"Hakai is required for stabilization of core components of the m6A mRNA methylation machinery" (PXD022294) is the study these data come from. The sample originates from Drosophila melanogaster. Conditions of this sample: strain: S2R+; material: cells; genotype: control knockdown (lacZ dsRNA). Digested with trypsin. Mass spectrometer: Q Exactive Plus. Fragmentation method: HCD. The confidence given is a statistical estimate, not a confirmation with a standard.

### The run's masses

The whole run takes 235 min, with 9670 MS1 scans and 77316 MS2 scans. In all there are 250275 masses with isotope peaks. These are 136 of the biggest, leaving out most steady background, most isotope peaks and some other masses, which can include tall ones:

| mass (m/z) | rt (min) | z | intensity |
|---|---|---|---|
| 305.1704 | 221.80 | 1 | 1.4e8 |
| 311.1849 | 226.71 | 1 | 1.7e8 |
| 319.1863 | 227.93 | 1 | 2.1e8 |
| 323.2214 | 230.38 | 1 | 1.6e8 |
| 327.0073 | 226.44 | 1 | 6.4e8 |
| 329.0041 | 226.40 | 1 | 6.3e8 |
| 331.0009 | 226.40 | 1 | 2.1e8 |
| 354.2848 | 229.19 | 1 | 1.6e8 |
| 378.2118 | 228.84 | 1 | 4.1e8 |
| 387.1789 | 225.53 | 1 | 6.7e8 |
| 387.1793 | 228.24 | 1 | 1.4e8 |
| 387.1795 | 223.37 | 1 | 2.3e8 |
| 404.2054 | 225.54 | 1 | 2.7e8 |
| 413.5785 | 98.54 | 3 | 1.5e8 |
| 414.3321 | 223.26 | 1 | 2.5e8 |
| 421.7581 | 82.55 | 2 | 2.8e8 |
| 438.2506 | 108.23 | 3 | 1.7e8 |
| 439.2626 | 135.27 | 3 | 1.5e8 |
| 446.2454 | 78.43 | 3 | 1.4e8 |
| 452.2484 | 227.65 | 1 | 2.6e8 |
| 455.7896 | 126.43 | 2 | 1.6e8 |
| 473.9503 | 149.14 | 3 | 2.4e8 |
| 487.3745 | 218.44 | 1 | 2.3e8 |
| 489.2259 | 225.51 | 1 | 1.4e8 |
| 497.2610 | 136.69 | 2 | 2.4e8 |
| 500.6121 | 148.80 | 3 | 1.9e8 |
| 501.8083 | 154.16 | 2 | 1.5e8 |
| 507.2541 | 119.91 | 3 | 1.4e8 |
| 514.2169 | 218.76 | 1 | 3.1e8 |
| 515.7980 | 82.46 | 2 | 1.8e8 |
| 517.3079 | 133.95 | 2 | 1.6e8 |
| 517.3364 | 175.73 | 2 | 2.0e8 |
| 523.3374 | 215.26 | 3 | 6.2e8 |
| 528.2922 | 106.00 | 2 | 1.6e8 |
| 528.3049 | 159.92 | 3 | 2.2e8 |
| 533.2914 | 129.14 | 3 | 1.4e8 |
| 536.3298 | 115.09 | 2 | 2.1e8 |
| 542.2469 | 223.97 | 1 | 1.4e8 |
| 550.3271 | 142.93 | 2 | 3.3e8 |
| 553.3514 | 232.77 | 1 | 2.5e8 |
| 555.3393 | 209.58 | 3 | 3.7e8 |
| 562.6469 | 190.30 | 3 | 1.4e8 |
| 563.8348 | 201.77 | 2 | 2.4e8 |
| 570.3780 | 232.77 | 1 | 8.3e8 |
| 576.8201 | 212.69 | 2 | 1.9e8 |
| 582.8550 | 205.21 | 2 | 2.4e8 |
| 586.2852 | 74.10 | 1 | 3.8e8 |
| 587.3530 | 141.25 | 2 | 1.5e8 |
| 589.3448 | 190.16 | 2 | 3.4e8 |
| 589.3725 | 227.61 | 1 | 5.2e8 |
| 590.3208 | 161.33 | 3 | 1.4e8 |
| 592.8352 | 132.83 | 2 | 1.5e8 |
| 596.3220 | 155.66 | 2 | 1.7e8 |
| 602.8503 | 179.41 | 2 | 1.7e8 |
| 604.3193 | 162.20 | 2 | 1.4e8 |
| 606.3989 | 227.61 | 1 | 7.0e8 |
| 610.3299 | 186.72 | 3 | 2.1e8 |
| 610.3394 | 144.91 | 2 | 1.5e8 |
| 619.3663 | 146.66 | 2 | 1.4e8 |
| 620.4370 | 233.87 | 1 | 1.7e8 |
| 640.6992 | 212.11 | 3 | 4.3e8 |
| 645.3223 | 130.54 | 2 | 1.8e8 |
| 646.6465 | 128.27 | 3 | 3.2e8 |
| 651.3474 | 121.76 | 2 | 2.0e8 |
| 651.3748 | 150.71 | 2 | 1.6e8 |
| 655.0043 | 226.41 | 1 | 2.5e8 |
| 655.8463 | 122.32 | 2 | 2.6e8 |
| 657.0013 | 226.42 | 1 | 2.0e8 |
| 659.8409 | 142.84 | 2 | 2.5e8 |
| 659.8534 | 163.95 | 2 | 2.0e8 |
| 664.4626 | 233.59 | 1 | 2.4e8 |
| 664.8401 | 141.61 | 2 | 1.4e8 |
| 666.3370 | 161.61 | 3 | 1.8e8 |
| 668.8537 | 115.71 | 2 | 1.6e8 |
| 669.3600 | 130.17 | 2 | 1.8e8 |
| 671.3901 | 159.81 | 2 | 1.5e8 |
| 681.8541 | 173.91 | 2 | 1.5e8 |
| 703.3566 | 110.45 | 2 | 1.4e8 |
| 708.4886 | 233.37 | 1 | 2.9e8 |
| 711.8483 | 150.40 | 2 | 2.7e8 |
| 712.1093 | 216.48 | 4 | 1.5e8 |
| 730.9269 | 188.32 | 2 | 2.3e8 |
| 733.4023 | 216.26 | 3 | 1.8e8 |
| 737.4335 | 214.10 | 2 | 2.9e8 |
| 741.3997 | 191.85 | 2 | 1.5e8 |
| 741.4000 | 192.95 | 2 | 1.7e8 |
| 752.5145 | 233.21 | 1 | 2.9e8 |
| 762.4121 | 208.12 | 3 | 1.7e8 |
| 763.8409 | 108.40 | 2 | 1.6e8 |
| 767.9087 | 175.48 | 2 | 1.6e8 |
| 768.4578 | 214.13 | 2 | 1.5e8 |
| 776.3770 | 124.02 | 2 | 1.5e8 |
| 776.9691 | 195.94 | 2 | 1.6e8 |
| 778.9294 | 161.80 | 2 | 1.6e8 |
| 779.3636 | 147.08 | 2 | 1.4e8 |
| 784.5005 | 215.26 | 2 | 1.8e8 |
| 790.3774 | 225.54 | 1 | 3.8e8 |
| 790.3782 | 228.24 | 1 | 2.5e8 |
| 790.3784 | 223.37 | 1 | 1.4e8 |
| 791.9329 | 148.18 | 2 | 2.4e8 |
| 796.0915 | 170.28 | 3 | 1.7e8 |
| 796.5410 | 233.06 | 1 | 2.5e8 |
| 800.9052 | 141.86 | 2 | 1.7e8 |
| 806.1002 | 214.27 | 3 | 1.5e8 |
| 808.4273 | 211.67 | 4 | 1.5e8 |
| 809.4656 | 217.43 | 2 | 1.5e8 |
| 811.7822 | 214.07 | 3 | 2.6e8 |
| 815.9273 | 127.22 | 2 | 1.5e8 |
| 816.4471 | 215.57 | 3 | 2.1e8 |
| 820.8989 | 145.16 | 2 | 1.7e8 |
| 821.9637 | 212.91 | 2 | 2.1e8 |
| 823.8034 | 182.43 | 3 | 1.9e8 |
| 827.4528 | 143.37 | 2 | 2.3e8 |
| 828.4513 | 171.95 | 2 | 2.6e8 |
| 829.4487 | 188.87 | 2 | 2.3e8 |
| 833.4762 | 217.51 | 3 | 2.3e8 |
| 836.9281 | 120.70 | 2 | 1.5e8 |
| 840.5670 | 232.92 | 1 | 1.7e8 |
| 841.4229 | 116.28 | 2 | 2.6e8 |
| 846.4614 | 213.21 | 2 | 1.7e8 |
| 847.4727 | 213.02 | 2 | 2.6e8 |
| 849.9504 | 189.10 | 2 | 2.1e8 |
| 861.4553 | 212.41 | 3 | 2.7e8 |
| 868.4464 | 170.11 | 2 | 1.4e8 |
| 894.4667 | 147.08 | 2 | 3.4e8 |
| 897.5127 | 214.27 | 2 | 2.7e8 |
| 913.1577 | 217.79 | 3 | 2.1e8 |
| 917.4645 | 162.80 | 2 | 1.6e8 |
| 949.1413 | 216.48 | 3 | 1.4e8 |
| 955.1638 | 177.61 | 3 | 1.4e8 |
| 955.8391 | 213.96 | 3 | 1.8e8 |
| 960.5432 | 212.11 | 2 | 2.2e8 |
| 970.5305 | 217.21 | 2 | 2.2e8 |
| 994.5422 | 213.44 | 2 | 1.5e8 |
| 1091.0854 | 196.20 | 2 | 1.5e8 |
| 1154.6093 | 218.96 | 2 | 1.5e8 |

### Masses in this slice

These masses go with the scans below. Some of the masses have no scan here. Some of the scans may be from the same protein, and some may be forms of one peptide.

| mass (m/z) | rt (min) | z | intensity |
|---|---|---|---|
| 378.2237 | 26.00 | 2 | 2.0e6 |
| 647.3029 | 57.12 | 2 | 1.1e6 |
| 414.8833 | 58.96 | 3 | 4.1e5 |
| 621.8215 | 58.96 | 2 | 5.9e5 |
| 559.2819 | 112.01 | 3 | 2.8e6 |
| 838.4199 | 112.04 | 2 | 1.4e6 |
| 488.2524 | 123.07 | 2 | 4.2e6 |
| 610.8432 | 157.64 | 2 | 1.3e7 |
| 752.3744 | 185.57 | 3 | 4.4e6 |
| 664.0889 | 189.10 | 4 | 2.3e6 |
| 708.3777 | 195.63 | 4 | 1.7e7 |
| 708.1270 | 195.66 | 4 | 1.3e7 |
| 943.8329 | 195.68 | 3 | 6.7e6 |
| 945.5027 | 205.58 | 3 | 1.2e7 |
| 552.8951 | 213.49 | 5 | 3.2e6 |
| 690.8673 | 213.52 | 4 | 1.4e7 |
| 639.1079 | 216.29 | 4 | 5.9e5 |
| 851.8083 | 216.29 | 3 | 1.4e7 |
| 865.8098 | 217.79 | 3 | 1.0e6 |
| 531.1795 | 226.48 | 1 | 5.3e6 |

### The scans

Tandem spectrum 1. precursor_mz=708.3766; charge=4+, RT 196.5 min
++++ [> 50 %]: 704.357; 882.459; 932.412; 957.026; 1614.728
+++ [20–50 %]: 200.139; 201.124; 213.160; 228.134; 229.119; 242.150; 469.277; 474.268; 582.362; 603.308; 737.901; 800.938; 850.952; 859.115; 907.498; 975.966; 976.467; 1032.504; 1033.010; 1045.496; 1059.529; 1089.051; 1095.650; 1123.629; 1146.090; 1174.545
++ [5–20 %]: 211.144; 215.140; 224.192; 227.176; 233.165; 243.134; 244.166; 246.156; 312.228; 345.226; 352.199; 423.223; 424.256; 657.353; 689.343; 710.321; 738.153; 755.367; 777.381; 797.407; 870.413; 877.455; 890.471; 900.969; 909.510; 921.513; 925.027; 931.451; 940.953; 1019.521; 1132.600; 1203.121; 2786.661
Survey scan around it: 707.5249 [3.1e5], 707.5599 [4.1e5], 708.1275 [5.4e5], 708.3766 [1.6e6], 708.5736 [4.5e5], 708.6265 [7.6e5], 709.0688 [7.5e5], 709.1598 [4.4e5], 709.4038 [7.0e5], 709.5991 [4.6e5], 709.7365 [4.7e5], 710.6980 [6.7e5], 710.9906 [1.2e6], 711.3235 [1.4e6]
Proposed peptide: AIAGINLLIAHKPDEVEIC[+125.0477]TEEVAR with an M+1 precursor
Chance of being right: 98%
Alternative assignments: n/a
Fragment assignments: 246.156: y2, 345.226: y3, 474.268: y4, 603.308: y5, 704.357: y6, 932.412: y7, 1045.496: y8, 1174.545: y9, 1614.728: y13, 975.966: y16^2+, 1032.504: y17^2+, 1089.051: y18^2+, 882.459: y23^3+, 931.451: y15-18^2+, 242.150: int(IAG), 976.467: y16^2+ 13C, 1033.010: y17^2+ 13C

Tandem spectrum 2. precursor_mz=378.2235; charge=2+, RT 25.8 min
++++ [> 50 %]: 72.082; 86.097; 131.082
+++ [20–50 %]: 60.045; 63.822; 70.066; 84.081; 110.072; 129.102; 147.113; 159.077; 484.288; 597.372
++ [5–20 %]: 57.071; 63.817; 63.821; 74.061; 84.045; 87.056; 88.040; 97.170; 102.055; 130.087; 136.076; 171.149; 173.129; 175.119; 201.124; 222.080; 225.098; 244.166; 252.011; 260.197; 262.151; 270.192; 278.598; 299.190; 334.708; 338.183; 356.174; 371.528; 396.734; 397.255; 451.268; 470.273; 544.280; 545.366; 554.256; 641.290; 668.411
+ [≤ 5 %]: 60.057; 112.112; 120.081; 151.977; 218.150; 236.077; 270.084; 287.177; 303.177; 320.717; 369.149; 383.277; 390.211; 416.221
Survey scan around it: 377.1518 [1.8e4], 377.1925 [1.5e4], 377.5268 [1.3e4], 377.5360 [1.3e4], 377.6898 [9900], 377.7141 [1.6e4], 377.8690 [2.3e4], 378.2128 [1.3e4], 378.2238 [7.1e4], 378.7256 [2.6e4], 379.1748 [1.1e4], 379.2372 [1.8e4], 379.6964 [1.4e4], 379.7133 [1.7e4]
Proposed peptide: SALSHIK
Chance of being right: 50%
Alternative assignments: SALSHLK [50%]
Fragment assignments for the leading candidate: 147.113: y1, 260.197: y2, 397.255: y3, 484.288: y4, 597.372: y5, 299.190: y5^2+, 668.411: y6, 334.708: y6^2+, 159.077: b2, 129.102: y1-18, 130.087: y1-17, 60.045: a1, 131.082: a2, 244.166: a3, 173.129: int(LS-28), 201.124: int(LS), 225.098: int(SH), 338.183: int(LSH), 451.268: int(LSHI), 84.081: K-17 immonium, 86.097: L/I immonium, 110.072: H immonium

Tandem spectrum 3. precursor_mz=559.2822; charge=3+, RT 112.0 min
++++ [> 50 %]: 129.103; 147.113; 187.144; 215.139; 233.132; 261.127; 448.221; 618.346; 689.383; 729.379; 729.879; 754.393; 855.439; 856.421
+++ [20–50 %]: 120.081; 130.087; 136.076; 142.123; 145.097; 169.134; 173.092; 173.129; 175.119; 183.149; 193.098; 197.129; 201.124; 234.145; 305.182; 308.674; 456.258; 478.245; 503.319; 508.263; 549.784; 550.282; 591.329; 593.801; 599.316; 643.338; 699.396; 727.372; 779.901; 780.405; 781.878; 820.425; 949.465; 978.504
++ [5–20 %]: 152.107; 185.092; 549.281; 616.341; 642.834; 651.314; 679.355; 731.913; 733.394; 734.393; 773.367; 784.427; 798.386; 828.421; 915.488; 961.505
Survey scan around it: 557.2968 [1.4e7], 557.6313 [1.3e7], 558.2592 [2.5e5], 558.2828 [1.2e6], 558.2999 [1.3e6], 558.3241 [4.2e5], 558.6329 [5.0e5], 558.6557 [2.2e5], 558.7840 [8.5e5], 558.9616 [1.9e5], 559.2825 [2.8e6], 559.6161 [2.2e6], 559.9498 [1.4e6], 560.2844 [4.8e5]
Proposed peptide: IEREAQEMADSLGVK
Chance of being right: 99%
Alternative assignments: n/a
Fragment assignments: 147.113: y1, 152.107: y3^2+, 503.319: y5, 618.346: y6, 689.383: y7, 820.425: y8, 949.465: y9, 781.878: y14^2+, 599.316: b5, 727.372: b6, 856.421: b7, 129.103: y1-18, 130.087: y1-17, 773.367: y14-17^2+, 215.139: a2, 828.421: a7

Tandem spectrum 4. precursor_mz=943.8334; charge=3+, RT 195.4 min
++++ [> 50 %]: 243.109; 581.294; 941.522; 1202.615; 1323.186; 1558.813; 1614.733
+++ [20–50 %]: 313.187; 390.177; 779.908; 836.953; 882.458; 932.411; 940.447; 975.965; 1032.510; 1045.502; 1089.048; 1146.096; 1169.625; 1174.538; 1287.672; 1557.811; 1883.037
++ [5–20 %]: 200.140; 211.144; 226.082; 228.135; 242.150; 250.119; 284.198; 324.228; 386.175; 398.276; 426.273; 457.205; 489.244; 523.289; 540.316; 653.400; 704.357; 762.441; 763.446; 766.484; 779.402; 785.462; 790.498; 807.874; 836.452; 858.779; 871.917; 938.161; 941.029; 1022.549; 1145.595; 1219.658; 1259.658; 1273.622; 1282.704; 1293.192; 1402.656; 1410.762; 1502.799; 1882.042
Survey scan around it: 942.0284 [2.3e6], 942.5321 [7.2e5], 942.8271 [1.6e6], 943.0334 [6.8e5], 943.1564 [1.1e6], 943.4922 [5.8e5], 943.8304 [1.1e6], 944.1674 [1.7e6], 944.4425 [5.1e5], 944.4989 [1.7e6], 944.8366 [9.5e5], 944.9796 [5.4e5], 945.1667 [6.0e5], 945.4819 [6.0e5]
Proposed peptide: AIAGINLLIAHKPDEVEIC[+125.0477]TEEVAR
Chance of being right: 99%
Alternative assignments: n/a
Fragment assignments: 704.357: y6, 932.411: y7, 1045.502: y8, 1174.538: y9, 1273.622: y10, 1402.656: y11, 1614.733: y13, 807.874: y13^2+, 871.917: y14^2+, 940.447: y15^2+, 975.965: y16^2+, 1032.510: y17^2+, 1089.048: y18^2+, 1145.595: y19^2+, 1202.615: y20^2+, 1287.672: y22^2+, 858.779: y22^3+, 1323.186: y23^2+, 882.458: y23^3+, 313.187: b4, 426.273: b5, 540.316: b6, 653.400: b7, 766.484: b8, 523.289: b6-17, 941.029: b18-17^2+, 398.276: a5, 938.161: prec-17^3+, 200.140: int(IN-28), 228.135: int(IN), 242.150: int(IAG), 1146.096: y19^2+ 13C

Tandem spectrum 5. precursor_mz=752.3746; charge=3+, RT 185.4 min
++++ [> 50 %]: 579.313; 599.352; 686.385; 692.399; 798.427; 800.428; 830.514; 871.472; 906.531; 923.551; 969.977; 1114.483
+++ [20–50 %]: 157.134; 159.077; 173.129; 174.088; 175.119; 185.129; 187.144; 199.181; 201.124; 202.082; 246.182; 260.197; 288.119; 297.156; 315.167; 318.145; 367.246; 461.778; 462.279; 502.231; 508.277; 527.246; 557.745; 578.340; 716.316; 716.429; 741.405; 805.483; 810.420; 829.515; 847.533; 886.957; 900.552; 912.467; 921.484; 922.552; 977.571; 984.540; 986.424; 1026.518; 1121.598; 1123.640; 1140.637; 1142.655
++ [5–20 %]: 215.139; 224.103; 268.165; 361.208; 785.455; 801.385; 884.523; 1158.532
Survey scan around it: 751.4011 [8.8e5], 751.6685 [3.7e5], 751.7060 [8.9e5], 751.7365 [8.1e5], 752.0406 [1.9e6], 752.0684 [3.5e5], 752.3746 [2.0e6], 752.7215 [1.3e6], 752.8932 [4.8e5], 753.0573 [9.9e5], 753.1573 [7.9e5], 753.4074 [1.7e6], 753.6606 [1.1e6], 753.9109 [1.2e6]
Proposed peptide: ASTM[+15.9949]LEHEAQYATILAFDVK with an M+1 precursor
Chance of being right: 98%
Alternative assignments: n/a
Fragment assignments: 246.182: y2, 361.208: y3, 508.277: y4, 579.313: y5, 692.399: y6, 805.483: y7, 906.531: y8, 977.571: y9, 1140.637: y10, 159.077: b2, 986.424: b9, 1114.483: b10, 557.745: b10^2+, 502.231: b5-18, 716.316: b13-18^2+

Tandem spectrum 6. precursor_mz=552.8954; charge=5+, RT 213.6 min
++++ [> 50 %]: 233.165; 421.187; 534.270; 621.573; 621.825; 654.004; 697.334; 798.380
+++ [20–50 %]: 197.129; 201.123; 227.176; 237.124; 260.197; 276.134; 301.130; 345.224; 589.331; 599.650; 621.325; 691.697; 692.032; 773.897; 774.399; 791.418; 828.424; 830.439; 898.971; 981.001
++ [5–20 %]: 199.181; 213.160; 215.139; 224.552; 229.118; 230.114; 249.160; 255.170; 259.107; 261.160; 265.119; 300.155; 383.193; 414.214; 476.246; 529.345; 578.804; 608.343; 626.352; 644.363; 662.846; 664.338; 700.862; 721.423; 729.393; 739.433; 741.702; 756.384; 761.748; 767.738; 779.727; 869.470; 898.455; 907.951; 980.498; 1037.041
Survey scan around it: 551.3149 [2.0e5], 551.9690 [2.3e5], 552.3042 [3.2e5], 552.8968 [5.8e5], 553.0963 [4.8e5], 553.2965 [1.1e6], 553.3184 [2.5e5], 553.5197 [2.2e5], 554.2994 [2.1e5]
Proposed peptide: IFQADIIYHLFDKFTAYREELK
Chance of being right: 99%
Alternative assignments: n/a
Fragment assignments: 260.197: y2, 578.804: y9^2+, 773.897: y12^2+, 830.439: y13^2+, 898.971: y14^2+, 599.650: y14^3+, 980.498: y15^2+, 654.004: y15^3+, 1037.041: y16^2+, 691.697: y16^3+, 729.393: y17^3+, 767.738: y18^3+, 261.160: b2, 233.165: a2, 300.155: int(ADI), 414.214: int(IYH), 692.032: y16^3+ 13C, 774.399: y12^2+ 13C, 981.001: y15^2+ 13C

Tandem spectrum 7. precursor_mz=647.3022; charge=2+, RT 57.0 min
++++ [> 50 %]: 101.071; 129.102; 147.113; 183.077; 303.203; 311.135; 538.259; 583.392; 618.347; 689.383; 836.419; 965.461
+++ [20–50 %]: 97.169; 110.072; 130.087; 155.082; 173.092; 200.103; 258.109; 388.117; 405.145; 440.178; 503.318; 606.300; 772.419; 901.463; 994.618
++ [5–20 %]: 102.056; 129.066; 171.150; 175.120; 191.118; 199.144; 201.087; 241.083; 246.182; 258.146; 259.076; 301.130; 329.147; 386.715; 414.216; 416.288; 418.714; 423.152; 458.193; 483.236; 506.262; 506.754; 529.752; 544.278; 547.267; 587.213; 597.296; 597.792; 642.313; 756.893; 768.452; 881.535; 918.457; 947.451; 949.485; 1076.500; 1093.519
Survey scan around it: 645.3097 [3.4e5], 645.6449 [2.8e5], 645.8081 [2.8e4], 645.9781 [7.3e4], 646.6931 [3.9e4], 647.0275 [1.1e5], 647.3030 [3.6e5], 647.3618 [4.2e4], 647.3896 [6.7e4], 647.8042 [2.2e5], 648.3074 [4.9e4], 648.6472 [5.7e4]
Compared with scan 3, the neutral mass is about 382.23 Da lighter. Recurring here: scan 3's y1, y5, y6 and y7.
Proposed peptide: EAQEM[+15.9949]ADSLGVK
Chance of being right: 99%
Alternative assignments: n/a
Fragment assignments: 147.113: y1, 246.182: y2, 303.203: y3, 416.288: y4, 503.318: y5, 618.347: y6, 689.383: y7, 836.419: y8, 418.714: y8^2+, 965.461: y9, 483.236: y9^2+, 1093.519: y10, 547.267: y10^2+, 201.087: b2, 329.147: b3, 458.193: b4, 129.102: y1-18, 130.087: y1-17, 772.419: y8-64, 386.715: y8-64^2+, 901.463: y9-64, 947.451: y9-18, 1076.500: y10-17, 538.259: y10-18^2+, 183.077: b2-18, 311.135: b3-18, 440.178: b4-18, 587.213: b5-18, 102.056: a1, 173.092: a2, 200.103: int(AQ), 258.109: int(QE), 258.146: int(SLG), 405.145: int(QEM[+15.9949]), 101.071: Q immonium

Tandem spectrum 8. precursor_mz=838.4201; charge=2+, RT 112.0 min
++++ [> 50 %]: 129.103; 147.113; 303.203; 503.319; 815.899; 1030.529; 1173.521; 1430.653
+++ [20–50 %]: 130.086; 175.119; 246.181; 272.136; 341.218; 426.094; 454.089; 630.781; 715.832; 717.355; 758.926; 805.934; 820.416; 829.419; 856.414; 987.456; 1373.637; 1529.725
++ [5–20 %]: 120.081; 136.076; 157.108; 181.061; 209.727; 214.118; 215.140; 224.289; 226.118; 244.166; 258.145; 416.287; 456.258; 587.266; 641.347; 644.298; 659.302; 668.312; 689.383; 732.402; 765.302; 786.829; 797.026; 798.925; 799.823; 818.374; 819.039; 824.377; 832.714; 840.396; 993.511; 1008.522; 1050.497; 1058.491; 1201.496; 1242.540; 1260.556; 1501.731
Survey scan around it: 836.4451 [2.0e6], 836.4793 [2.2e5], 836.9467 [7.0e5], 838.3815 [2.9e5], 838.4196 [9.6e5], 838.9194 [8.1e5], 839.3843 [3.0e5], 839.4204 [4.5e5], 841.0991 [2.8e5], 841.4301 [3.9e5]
Same neutral mass as scan 3, in a different charge state and at about the same time. Recurring here: scan 3's b7, y1, y5, y7 and y8.
Proposed peptide: IEREAQEMADSLGVK
Chance of being right: 99%
Alternative assignments: n/a
Fragment assignments: 147.113: y1, 246.181: y2, 303.203: y3, 416.287: y4, 503.319: y5, 689.383: y7, 820.416: y8, 717.355: y13^2+, 856.414: b7, 987.456: b8, 1058.491: b9, 1173.521: b10, 587.266: b10^2+, 1260.556: b11, 630.781: b11^2+, 1373.637: b12, 1430.653: b13, 715.832: b13^2+, 1529.725: b14, 129.103: y1-18, 130.086: y1-17, 1242.540: b11-18, 215.140: a2, 1501.731: a14, 829.419: prec-18^2+, 258.145: int(SLG)

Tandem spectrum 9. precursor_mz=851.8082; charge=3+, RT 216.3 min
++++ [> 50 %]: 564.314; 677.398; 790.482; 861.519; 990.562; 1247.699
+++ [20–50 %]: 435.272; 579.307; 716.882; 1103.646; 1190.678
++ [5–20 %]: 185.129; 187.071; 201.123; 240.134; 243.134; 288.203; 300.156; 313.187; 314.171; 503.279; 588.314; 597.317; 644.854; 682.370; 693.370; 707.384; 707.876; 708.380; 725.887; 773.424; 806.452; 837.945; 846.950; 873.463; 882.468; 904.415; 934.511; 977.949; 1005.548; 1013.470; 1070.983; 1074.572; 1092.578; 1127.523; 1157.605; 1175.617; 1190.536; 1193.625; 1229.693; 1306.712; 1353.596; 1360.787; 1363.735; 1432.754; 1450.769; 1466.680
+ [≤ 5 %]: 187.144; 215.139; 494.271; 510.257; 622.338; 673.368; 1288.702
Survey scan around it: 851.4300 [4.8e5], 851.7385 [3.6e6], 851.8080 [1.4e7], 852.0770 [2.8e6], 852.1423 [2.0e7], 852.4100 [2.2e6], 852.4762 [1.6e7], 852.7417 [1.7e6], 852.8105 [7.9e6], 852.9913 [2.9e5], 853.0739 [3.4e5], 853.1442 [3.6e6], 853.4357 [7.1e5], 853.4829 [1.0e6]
Proposed peptide: LAQTGVHVQASTLGSLEALLEFLR
Chance of being right: 99%
Alternative assignments: n/a
Fragment assignments: 288.203: y2, 435.272: y3, 564.314: y4, 677.398: y5, 790.482: y6, 861.519: y7, 990.562: y8, 1103.646: y9, 1190.678: y10, 1247.699: y11, 1360.787: y12, 185.129: b2, 313.187: b3, 707.384: b7, 806.452: b8, 934.511: b9, 1005.548: b10, 503.279: b10^2+, 1092.578: b11, 1193.625: b12, 597.317: b12^2+, 1306.712: b13, 1363.735: b14, 682.370: b14^2+, 1450.769: b15, 725.887: b15^2+, 846.950: b17^2+, 882.468: b18^2+, 1229.693: y11-18, 494.271: b10-18^2+, 1074.572: b11-18, 1175.617: b12-18, 588.314: b12-18^2+, 1288.702: b13-18, 644.854: b13-18^2+, 673.368: b14-18^2+, 1432.754: b15-18, 716.882: b15-18^2+, 773.424: b16-18^2+, 837.945: b17-18^2+, 873.463: b18-18^2+, 187.144: int(TL-28), 201.123: int(SL), 215.139: int(TL), 243.134: int(LE), 314.171: int(LEA)

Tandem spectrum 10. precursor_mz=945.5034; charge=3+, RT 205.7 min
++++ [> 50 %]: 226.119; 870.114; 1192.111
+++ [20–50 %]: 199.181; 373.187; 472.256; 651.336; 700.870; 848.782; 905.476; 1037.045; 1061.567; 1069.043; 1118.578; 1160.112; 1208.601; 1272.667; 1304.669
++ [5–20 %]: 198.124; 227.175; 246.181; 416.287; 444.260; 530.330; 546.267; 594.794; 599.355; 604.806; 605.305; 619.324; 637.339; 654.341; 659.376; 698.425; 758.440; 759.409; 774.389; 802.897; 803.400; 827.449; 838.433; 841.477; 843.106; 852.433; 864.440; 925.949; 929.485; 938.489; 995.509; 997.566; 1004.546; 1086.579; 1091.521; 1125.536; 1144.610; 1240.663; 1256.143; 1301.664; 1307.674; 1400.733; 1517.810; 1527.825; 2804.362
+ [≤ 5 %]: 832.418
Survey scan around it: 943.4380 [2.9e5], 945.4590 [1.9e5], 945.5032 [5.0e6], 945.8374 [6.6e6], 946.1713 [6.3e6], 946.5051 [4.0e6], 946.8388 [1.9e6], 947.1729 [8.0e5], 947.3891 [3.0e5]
Proposed peptide: ILPQFVFNSRDPIVM[+15.9949]GVM[+15.9949]VENGIVK
Chance of being right: 99%
Alternative assignments: n/a
Fragment assignments: 246.181: y2, 416.287: y4, 530.330: y5, 659.376: y6, 758.440: y7, 905.476: y8, 1004.546: y9, 1061.567: y10, 1208.601: y11, 604.806: y11^2+, 1307.674: y12, 654.341: y12^2+, 1517.810: y14, 759.409: y14^2+, 938.489: y17^2+, 995.509: y18^2+, 1069.043: y19^2+, 1118.578: y20^2+, 1192.111: y21^2+, 1256.143: y22^2+, 1304.669: y23^2+, 870.114: y23^3+, 227.175: b2, 599.355: b5, 698.425: b6, 1527.825: b13, 841.477: y8-64, 997.566: y10-64, 1144.610: y11-64, 929.485: y17-18^2+, 1037.045: y19-64^2+, 1086.579: y20-64^2+, 1160.112: y21-64^2+, 1272.667: y23-64^2+, 199.181: a2, 198.124: int(PQ-28), 226.119: int(PQ), 373.187: int(PQF), 472.256: int(PQFV), 619.324: int(PQFVF), 605.305: y11^2+ 13C

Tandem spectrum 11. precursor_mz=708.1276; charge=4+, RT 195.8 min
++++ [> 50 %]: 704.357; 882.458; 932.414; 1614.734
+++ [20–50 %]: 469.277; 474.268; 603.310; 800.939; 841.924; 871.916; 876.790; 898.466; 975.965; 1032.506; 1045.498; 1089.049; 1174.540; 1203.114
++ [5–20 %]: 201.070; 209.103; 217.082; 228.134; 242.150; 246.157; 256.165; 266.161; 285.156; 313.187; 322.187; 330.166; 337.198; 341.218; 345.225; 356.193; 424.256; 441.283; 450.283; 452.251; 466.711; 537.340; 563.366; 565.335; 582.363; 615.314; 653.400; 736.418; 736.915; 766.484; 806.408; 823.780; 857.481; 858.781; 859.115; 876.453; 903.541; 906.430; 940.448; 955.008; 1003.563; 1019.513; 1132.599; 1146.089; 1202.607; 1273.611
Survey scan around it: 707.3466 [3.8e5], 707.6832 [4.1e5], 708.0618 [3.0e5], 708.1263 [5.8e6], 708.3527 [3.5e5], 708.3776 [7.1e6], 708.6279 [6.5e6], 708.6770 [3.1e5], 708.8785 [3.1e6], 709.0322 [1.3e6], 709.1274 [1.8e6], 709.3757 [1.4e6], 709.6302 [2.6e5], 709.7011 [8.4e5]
The same neutral mass as scan 4, at another charge and at about the same time. Shared peaks include scan 4's y14^2+, y15^2+, y16^2+, y17^2+, y18^2+, y20^2+, y22^3+ and y23^3+.
Proposed peptide: AIAGINLLIAHKPDEVEIC[+125.0477]TEEVAR
Chance of being right: 99%
Alternative assignments: n/a
Fragment assignments: 246.157: y2, 345.225: y3, 474.268: y4, 603.310: y5, 704.357: y6, 932.414: y7, 466.711: y7^2+, 1045.498: y8, 1174.540: y9, 1273.611: y10, 1614.734: y13, 871.916: y14^2+, 940.448: y15^2+, 975.965: y16^2+, 1032.506: y17^2+, 1089.049: y18^2+, 1202.607: y20^2+, 858.781: y22^3+, 882.458: y23^3+, 256.165: b3, 313.187: b4, 653.400: b7, 766.484: b8, 209.103: int(AH), 228.134: int(IN), 242.150: int(IAG), 266.161: int(HK), 285.156: int(GIN), 322.187: int(IAH), 337.198: int(AHK), 341.218: int(INL), 356.193: int(AGIN), 450.283: int(IAHK), 859.115: y22^3+ 13C, 1203.114: y20^2+ 13C

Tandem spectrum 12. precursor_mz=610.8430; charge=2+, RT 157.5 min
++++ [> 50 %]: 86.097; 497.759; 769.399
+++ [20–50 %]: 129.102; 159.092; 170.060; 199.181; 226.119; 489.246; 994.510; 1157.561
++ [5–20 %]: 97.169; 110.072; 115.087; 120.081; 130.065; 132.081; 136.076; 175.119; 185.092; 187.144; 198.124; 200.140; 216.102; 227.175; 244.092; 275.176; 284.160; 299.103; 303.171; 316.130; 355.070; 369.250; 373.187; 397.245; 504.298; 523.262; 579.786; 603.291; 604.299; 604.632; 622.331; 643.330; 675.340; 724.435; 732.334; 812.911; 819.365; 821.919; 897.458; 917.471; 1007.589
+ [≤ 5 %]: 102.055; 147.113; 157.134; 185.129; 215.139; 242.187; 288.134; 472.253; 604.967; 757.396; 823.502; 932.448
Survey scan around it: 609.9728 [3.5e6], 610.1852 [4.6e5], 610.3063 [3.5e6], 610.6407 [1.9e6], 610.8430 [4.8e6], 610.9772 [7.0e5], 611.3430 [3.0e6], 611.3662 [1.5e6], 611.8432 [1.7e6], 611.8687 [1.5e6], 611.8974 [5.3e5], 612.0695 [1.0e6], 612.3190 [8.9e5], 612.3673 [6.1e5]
Proposed peptide: ILPQFVFNSR
Chance of being right: 99%
Alternative assignments: n/a
Fragment assignments: 175.119: y1, 523.262: y4, 622.331: y5, 769.399: y6, 897.458: y7, 994.510: y8, 497.759: y8^2+, 227.175: b2, 489.246: y8-17^2+, 199.181: a2, 198.124: int(PQ-28), 226.119: int(PQ), 373.187: int(PQF), 472.253: int(PQFV), 86.097: L/I immonium, 120.081: F immonium
Further peaks fit a co-eluting peptide: WENLKPQLSELC[+125.0477]SR, 3+, precursor 609.97. Ions: 316.130: b2, 603.291: y4, 732.334: y5, 819.365: y6, 932.448: y7, 1157.561: y9

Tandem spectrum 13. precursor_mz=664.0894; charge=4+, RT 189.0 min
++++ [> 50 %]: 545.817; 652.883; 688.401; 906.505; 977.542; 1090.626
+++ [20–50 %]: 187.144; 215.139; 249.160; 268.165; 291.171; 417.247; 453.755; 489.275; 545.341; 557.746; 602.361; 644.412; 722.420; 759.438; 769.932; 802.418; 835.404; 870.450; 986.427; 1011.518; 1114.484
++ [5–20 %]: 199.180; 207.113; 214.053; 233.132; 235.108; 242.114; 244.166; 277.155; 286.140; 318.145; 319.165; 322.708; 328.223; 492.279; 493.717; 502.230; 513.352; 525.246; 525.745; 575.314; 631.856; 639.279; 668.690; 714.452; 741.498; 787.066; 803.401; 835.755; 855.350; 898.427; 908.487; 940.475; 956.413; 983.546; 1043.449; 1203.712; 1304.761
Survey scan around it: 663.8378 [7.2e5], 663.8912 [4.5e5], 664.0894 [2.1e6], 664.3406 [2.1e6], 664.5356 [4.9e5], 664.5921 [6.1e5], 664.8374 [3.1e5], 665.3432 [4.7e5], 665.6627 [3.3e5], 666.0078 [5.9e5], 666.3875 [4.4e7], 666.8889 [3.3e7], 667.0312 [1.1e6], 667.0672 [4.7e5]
Proposed peptide: ASTM[+15.9949]LEHEAQYATILAFDVKIER with an M+1 precursor
Chance of being right: 95%
Alternative assignments: n/a
Fragment assignments: 417.247: y3, 545.341: y4, 644.412: y5, 322.708: y5^2+, 759.438: y6, 906.505: y7, 453.755: y7^2+, 977.542: y8, 489.275: y8^2+, 1090.626: y9, 545.817: y9^2+, 1203.712: y10, 602.361: y10^2+, 1304.761: y11, 652.883: y11^2+, 688.401: y12^2+, 769.932: y13^2+, 668.690: y17^3+, 986.427: b9, 493.717: b9^2+, 1114.484: b10, 557.746: b10^2+, 639.279: b11^2+, 242.114: b3-18, 502.230: b5-18, 187.144: int(TI-28), 207.113: int(YA-28), 215.139: int(TI), 235.108: int(YA), 328.223: int(TIL)

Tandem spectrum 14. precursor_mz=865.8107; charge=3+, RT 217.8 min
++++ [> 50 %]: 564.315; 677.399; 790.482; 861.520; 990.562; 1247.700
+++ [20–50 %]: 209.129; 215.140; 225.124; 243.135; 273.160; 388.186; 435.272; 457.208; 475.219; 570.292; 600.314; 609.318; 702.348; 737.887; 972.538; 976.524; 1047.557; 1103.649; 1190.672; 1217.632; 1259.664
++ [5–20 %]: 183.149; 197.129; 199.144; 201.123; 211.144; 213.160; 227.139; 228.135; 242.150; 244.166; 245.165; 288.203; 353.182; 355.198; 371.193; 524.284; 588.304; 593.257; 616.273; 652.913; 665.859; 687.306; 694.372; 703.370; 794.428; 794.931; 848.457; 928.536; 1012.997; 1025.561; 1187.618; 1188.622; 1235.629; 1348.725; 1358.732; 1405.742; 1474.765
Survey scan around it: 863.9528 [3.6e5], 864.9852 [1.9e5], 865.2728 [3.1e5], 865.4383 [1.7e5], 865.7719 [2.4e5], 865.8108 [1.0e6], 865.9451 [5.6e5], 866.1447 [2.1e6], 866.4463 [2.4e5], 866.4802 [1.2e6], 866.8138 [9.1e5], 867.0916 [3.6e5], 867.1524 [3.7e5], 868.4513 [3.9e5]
Relative to scan 9, the neutral mass is about 42.01 Da heavier. The peaks in common include scan 9's y4, y5, y6, y7, y8, y9, y10 and y11. Moved by the same mass: scan 9's b2 to 227.139, b3 to 355.198, b8 to 848.457, b9 to 976.524, b10 to 1047.557.
Proposed peptide: [+42.0106]-LAQTGVHVQASTLGSLEALLEFLR
Chance of being right: 60%
Alternative assignments: other [40%]
Fragment assignments: 288.203: y2, 435.272: y3, 564.315: y4, 677.399: y5, 790.482: y6, 861.520: y7, 990.562: y8, 1103.649: y9, 1190.672: y10, 1247.700: y11, 227.139: b2, 355.198: b3, 848.457: b8, 976.524: b9, 1047.557: b10, 524.284: b10^2+, 1235.629: b12, 1348.725: b13, 1405.742: b14, 703.370: b14^2+, 209.129: b2-18, 1217.632: b12-18, 609.318: b12-18^2+, 665.859: b13-18^2+, 694.372: b14-18^2+, 1474.765: b15-18, 737.887: b15-18^2+, 794.428: b16-18^2+, 199.144: a2, 197.129: int(TL-18), 201.123: int(SL), 215.140: int(TL), 225.124: int(LE-18), 228.135: int(VQ), 243.135: int(LE), 794.931: b16-18^2+ 13C

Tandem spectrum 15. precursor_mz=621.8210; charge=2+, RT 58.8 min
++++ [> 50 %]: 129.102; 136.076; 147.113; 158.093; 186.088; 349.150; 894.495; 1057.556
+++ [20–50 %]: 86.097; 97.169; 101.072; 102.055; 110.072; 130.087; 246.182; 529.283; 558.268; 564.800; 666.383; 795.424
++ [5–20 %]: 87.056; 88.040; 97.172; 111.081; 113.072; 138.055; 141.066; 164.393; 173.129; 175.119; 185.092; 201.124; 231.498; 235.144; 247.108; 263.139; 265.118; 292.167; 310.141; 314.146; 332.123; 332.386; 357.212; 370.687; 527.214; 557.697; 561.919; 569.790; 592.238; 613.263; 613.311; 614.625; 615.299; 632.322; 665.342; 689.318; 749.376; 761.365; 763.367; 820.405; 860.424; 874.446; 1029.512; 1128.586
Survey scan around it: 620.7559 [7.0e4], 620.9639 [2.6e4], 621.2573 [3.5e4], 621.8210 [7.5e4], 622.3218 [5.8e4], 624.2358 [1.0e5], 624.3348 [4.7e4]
Proposed peptide: NAYVEYKEVK
Chance of being right: 99%
Alternative assignments: n/a
Fragment assignments: 147.113: y1, 246.182: y2, 666.383: y5, 795.424: y6, 894.495: y7, 1057.556: y8, 529.283: y8^2+, 1128.586: y9, 564.800: y9^2+, 186.088: b2, 349.150: b3, 129.102: y1-18, 130.087: y1-17, 357.212: y3-18, 332.123: b3-17, 87.056: a1, 158.093: a2, 613.311: prec-17^2+, 235.144: int(YV-28), 263.139: int(YV), 292.167: int(YK), 102.055: E immonium, 136.076: Y immonium

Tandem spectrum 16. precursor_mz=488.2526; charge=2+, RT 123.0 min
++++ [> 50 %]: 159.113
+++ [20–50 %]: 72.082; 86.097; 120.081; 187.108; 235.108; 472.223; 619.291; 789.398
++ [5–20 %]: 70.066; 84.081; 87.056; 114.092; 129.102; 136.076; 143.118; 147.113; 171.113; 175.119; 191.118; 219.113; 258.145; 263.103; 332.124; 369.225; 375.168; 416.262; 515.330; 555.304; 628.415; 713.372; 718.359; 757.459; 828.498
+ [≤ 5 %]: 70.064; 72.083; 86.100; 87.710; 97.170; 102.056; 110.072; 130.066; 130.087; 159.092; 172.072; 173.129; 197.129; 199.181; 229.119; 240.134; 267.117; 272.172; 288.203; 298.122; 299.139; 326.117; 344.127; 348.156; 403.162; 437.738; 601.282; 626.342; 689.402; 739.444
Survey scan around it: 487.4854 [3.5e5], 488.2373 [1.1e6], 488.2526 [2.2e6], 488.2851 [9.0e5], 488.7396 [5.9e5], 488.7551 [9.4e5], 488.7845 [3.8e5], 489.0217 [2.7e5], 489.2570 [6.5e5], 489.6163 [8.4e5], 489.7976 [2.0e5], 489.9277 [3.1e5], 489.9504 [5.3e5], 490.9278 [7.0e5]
Proposed peptide: SVAVFPC[+125.0477]K
Chance of being right: 99%
Alternative assignments: n/a
Fragment assignments: 147.113: y1, 375.168: y2, 472.223: y3, 619.291: y4, 718.359: y5, 789.398: y6, 187.108: b2, 258.145: b3, 129.102: y1-18, 130.087: y1-17, 601.282: y4-18, 240.134: b3-18, 159.113: a2, 143.118: int(VA-28), 171.113: int(VA), 298.122: int(PC[+125.0477]-28), 326.117: int(PC[+125.0477]), 70.066: P immonium, 72.082: V immonium, 84.081: K-17 immonium, 120.081: F immonium

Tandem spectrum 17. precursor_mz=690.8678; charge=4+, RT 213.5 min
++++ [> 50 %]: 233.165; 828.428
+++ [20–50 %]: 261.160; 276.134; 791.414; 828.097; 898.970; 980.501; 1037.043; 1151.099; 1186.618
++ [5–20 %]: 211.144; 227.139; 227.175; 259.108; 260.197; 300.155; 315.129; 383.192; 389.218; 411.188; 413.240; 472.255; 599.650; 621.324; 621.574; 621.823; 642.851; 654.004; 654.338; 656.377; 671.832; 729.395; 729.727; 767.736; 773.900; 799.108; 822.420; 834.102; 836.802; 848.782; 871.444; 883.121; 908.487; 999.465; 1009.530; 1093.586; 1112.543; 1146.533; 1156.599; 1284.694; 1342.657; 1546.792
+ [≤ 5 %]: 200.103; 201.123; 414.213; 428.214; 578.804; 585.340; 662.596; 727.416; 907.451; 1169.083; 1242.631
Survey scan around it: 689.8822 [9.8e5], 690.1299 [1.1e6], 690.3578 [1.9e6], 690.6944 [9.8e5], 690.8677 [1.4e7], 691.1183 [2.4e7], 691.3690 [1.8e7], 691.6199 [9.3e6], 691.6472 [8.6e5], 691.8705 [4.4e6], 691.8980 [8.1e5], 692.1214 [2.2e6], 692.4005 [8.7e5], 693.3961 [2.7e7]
Same neutral mass as scan 6, at another charge and at about the same time. Shared peaks include that scan's y12^2+, y14^2+, y14^3+, y15^2+, y15^3+, y16^2+, y17^3+ and y18^3+.
Proposed peptide: IFQADIIYHLFDKFTAYREELK
Chance of being right: 99%
Alternative assignments: n/a
Fragment assignments: 260.197: y2, 908.487: y7, 1009.530: y8, 1156.599: y9, 578.804: y9^2+, 1284.694: y10, 642.851: y10^2+, 1546.792: y12, 773.900: y12^2+, 898.970: y14^2+, 599.650: y14^3+, 980.501: y15^2+, 654.004: y15^3+, 1037.043: y16^2+, 1093.586: y17^2+, 729.395: y17^3+, 1151.099: y18^2+, 767.736: y18^3+, 834.102: y20^3+, 883.121: y21^3+, 662.596: y21^4+, 261.160: b2, 389.218: b3, 1186.618: b19^2+, 791.414: b19^3+, 656.377: y5-18, 233.165: a2, 200.103: int(QA), 227.175: int(II), 276.134: int(FQ), 300.155: int(ADI), 315.129: int(QAD), 413.240: int(ADII), 414.213: int(IYH), 428.214: int(QADI), 654.338: y15^3+ 13C, 729.727: y17^3+ 13C

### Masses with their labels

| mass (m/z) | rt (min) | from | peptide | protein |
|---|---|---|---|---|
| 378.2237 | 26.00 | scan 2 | SALSHIK (I or L uncertain) | eIF5B |
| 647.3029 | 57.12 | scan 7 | EAQEM[+15.9949]ADSLGVK | eIF5B |
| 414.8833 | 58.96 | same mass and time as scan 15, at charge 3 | NAYVEYKEVK | eIF5B |
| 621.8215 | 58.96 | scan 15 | NAYVEYKEVK | eIF5B |
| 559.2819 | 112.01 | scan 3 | IEREAQEMADSLGVK | eIF5B |
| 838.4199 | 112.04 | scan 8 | IEREAQEMADSLGVK | eIF5B |
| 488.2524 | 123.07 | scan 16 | SVAVFPC[+125.0477]K | eIF5B |
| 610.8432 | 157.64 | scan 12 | ILPQFVFNSR | eIF5B |
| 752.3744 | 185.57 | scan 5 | ASTM[+15.9949]LEHEAQYATILAFDVK with an M+1 precursor | eIF5B |
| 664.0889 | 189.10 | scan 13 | ASTM[+15.9949]LEHEAQYATILAFDVKIER with an M+1 precursor | eIF5B |
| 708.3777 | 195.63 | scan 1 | AIAGINLLIAHKPDEVEIC[+125.0477]TEEVAR with an M+1 precursor | eIF5B |
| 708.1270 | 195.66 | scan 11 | AIAGINLLIAHKPDEVEIC[+125.0477]TEEVAR | eIF5B |
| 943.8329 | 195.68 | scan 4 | AIAGINLLIAHKPDEVEIC[+125.0477]TEEVAR | eIF5B |
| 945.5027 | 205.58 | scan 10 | ILPQFVFNSRDPIVM[+15.9949]GVM[+15.9949]VENGIVK | eIF5B |
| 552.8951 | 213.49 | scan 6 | IFQADIIYHLFDKFTAYREELK | eIF5B |
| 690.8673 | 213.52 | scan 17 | IFQADIIYHLFDKFTAYREELK | eIF5B |
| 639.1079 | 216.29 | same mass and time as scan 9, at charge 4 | LAQTGVHVQASTLGSLEALLEFLR | eIF5B |
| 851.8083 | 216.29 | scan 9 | LAQTGVHVQASTLGSLEALLEFLR | eIF5B |
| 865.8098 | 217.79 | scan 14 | [+42.0106]-LAQTGVHVQASTLGSLEALLEFLR (uncertain) | eIF5B, if the peptide is right |
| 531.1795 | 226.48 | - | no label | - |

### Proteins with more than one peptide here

- Scans 1, 2, 3, 4, 5, 6, 7, 8, 9, 10, 11, 12, 13, 15, 16 and 17: 12 peptides of Eukaryotic translation initiation factor 5B (eIF5B, Q9NJH7). These scans cover residues 841-850, 865-889, 893-923, 945-1001, 1010-1017 and 1020-1044 of its 1144 residues. Scan 14 may belong here too.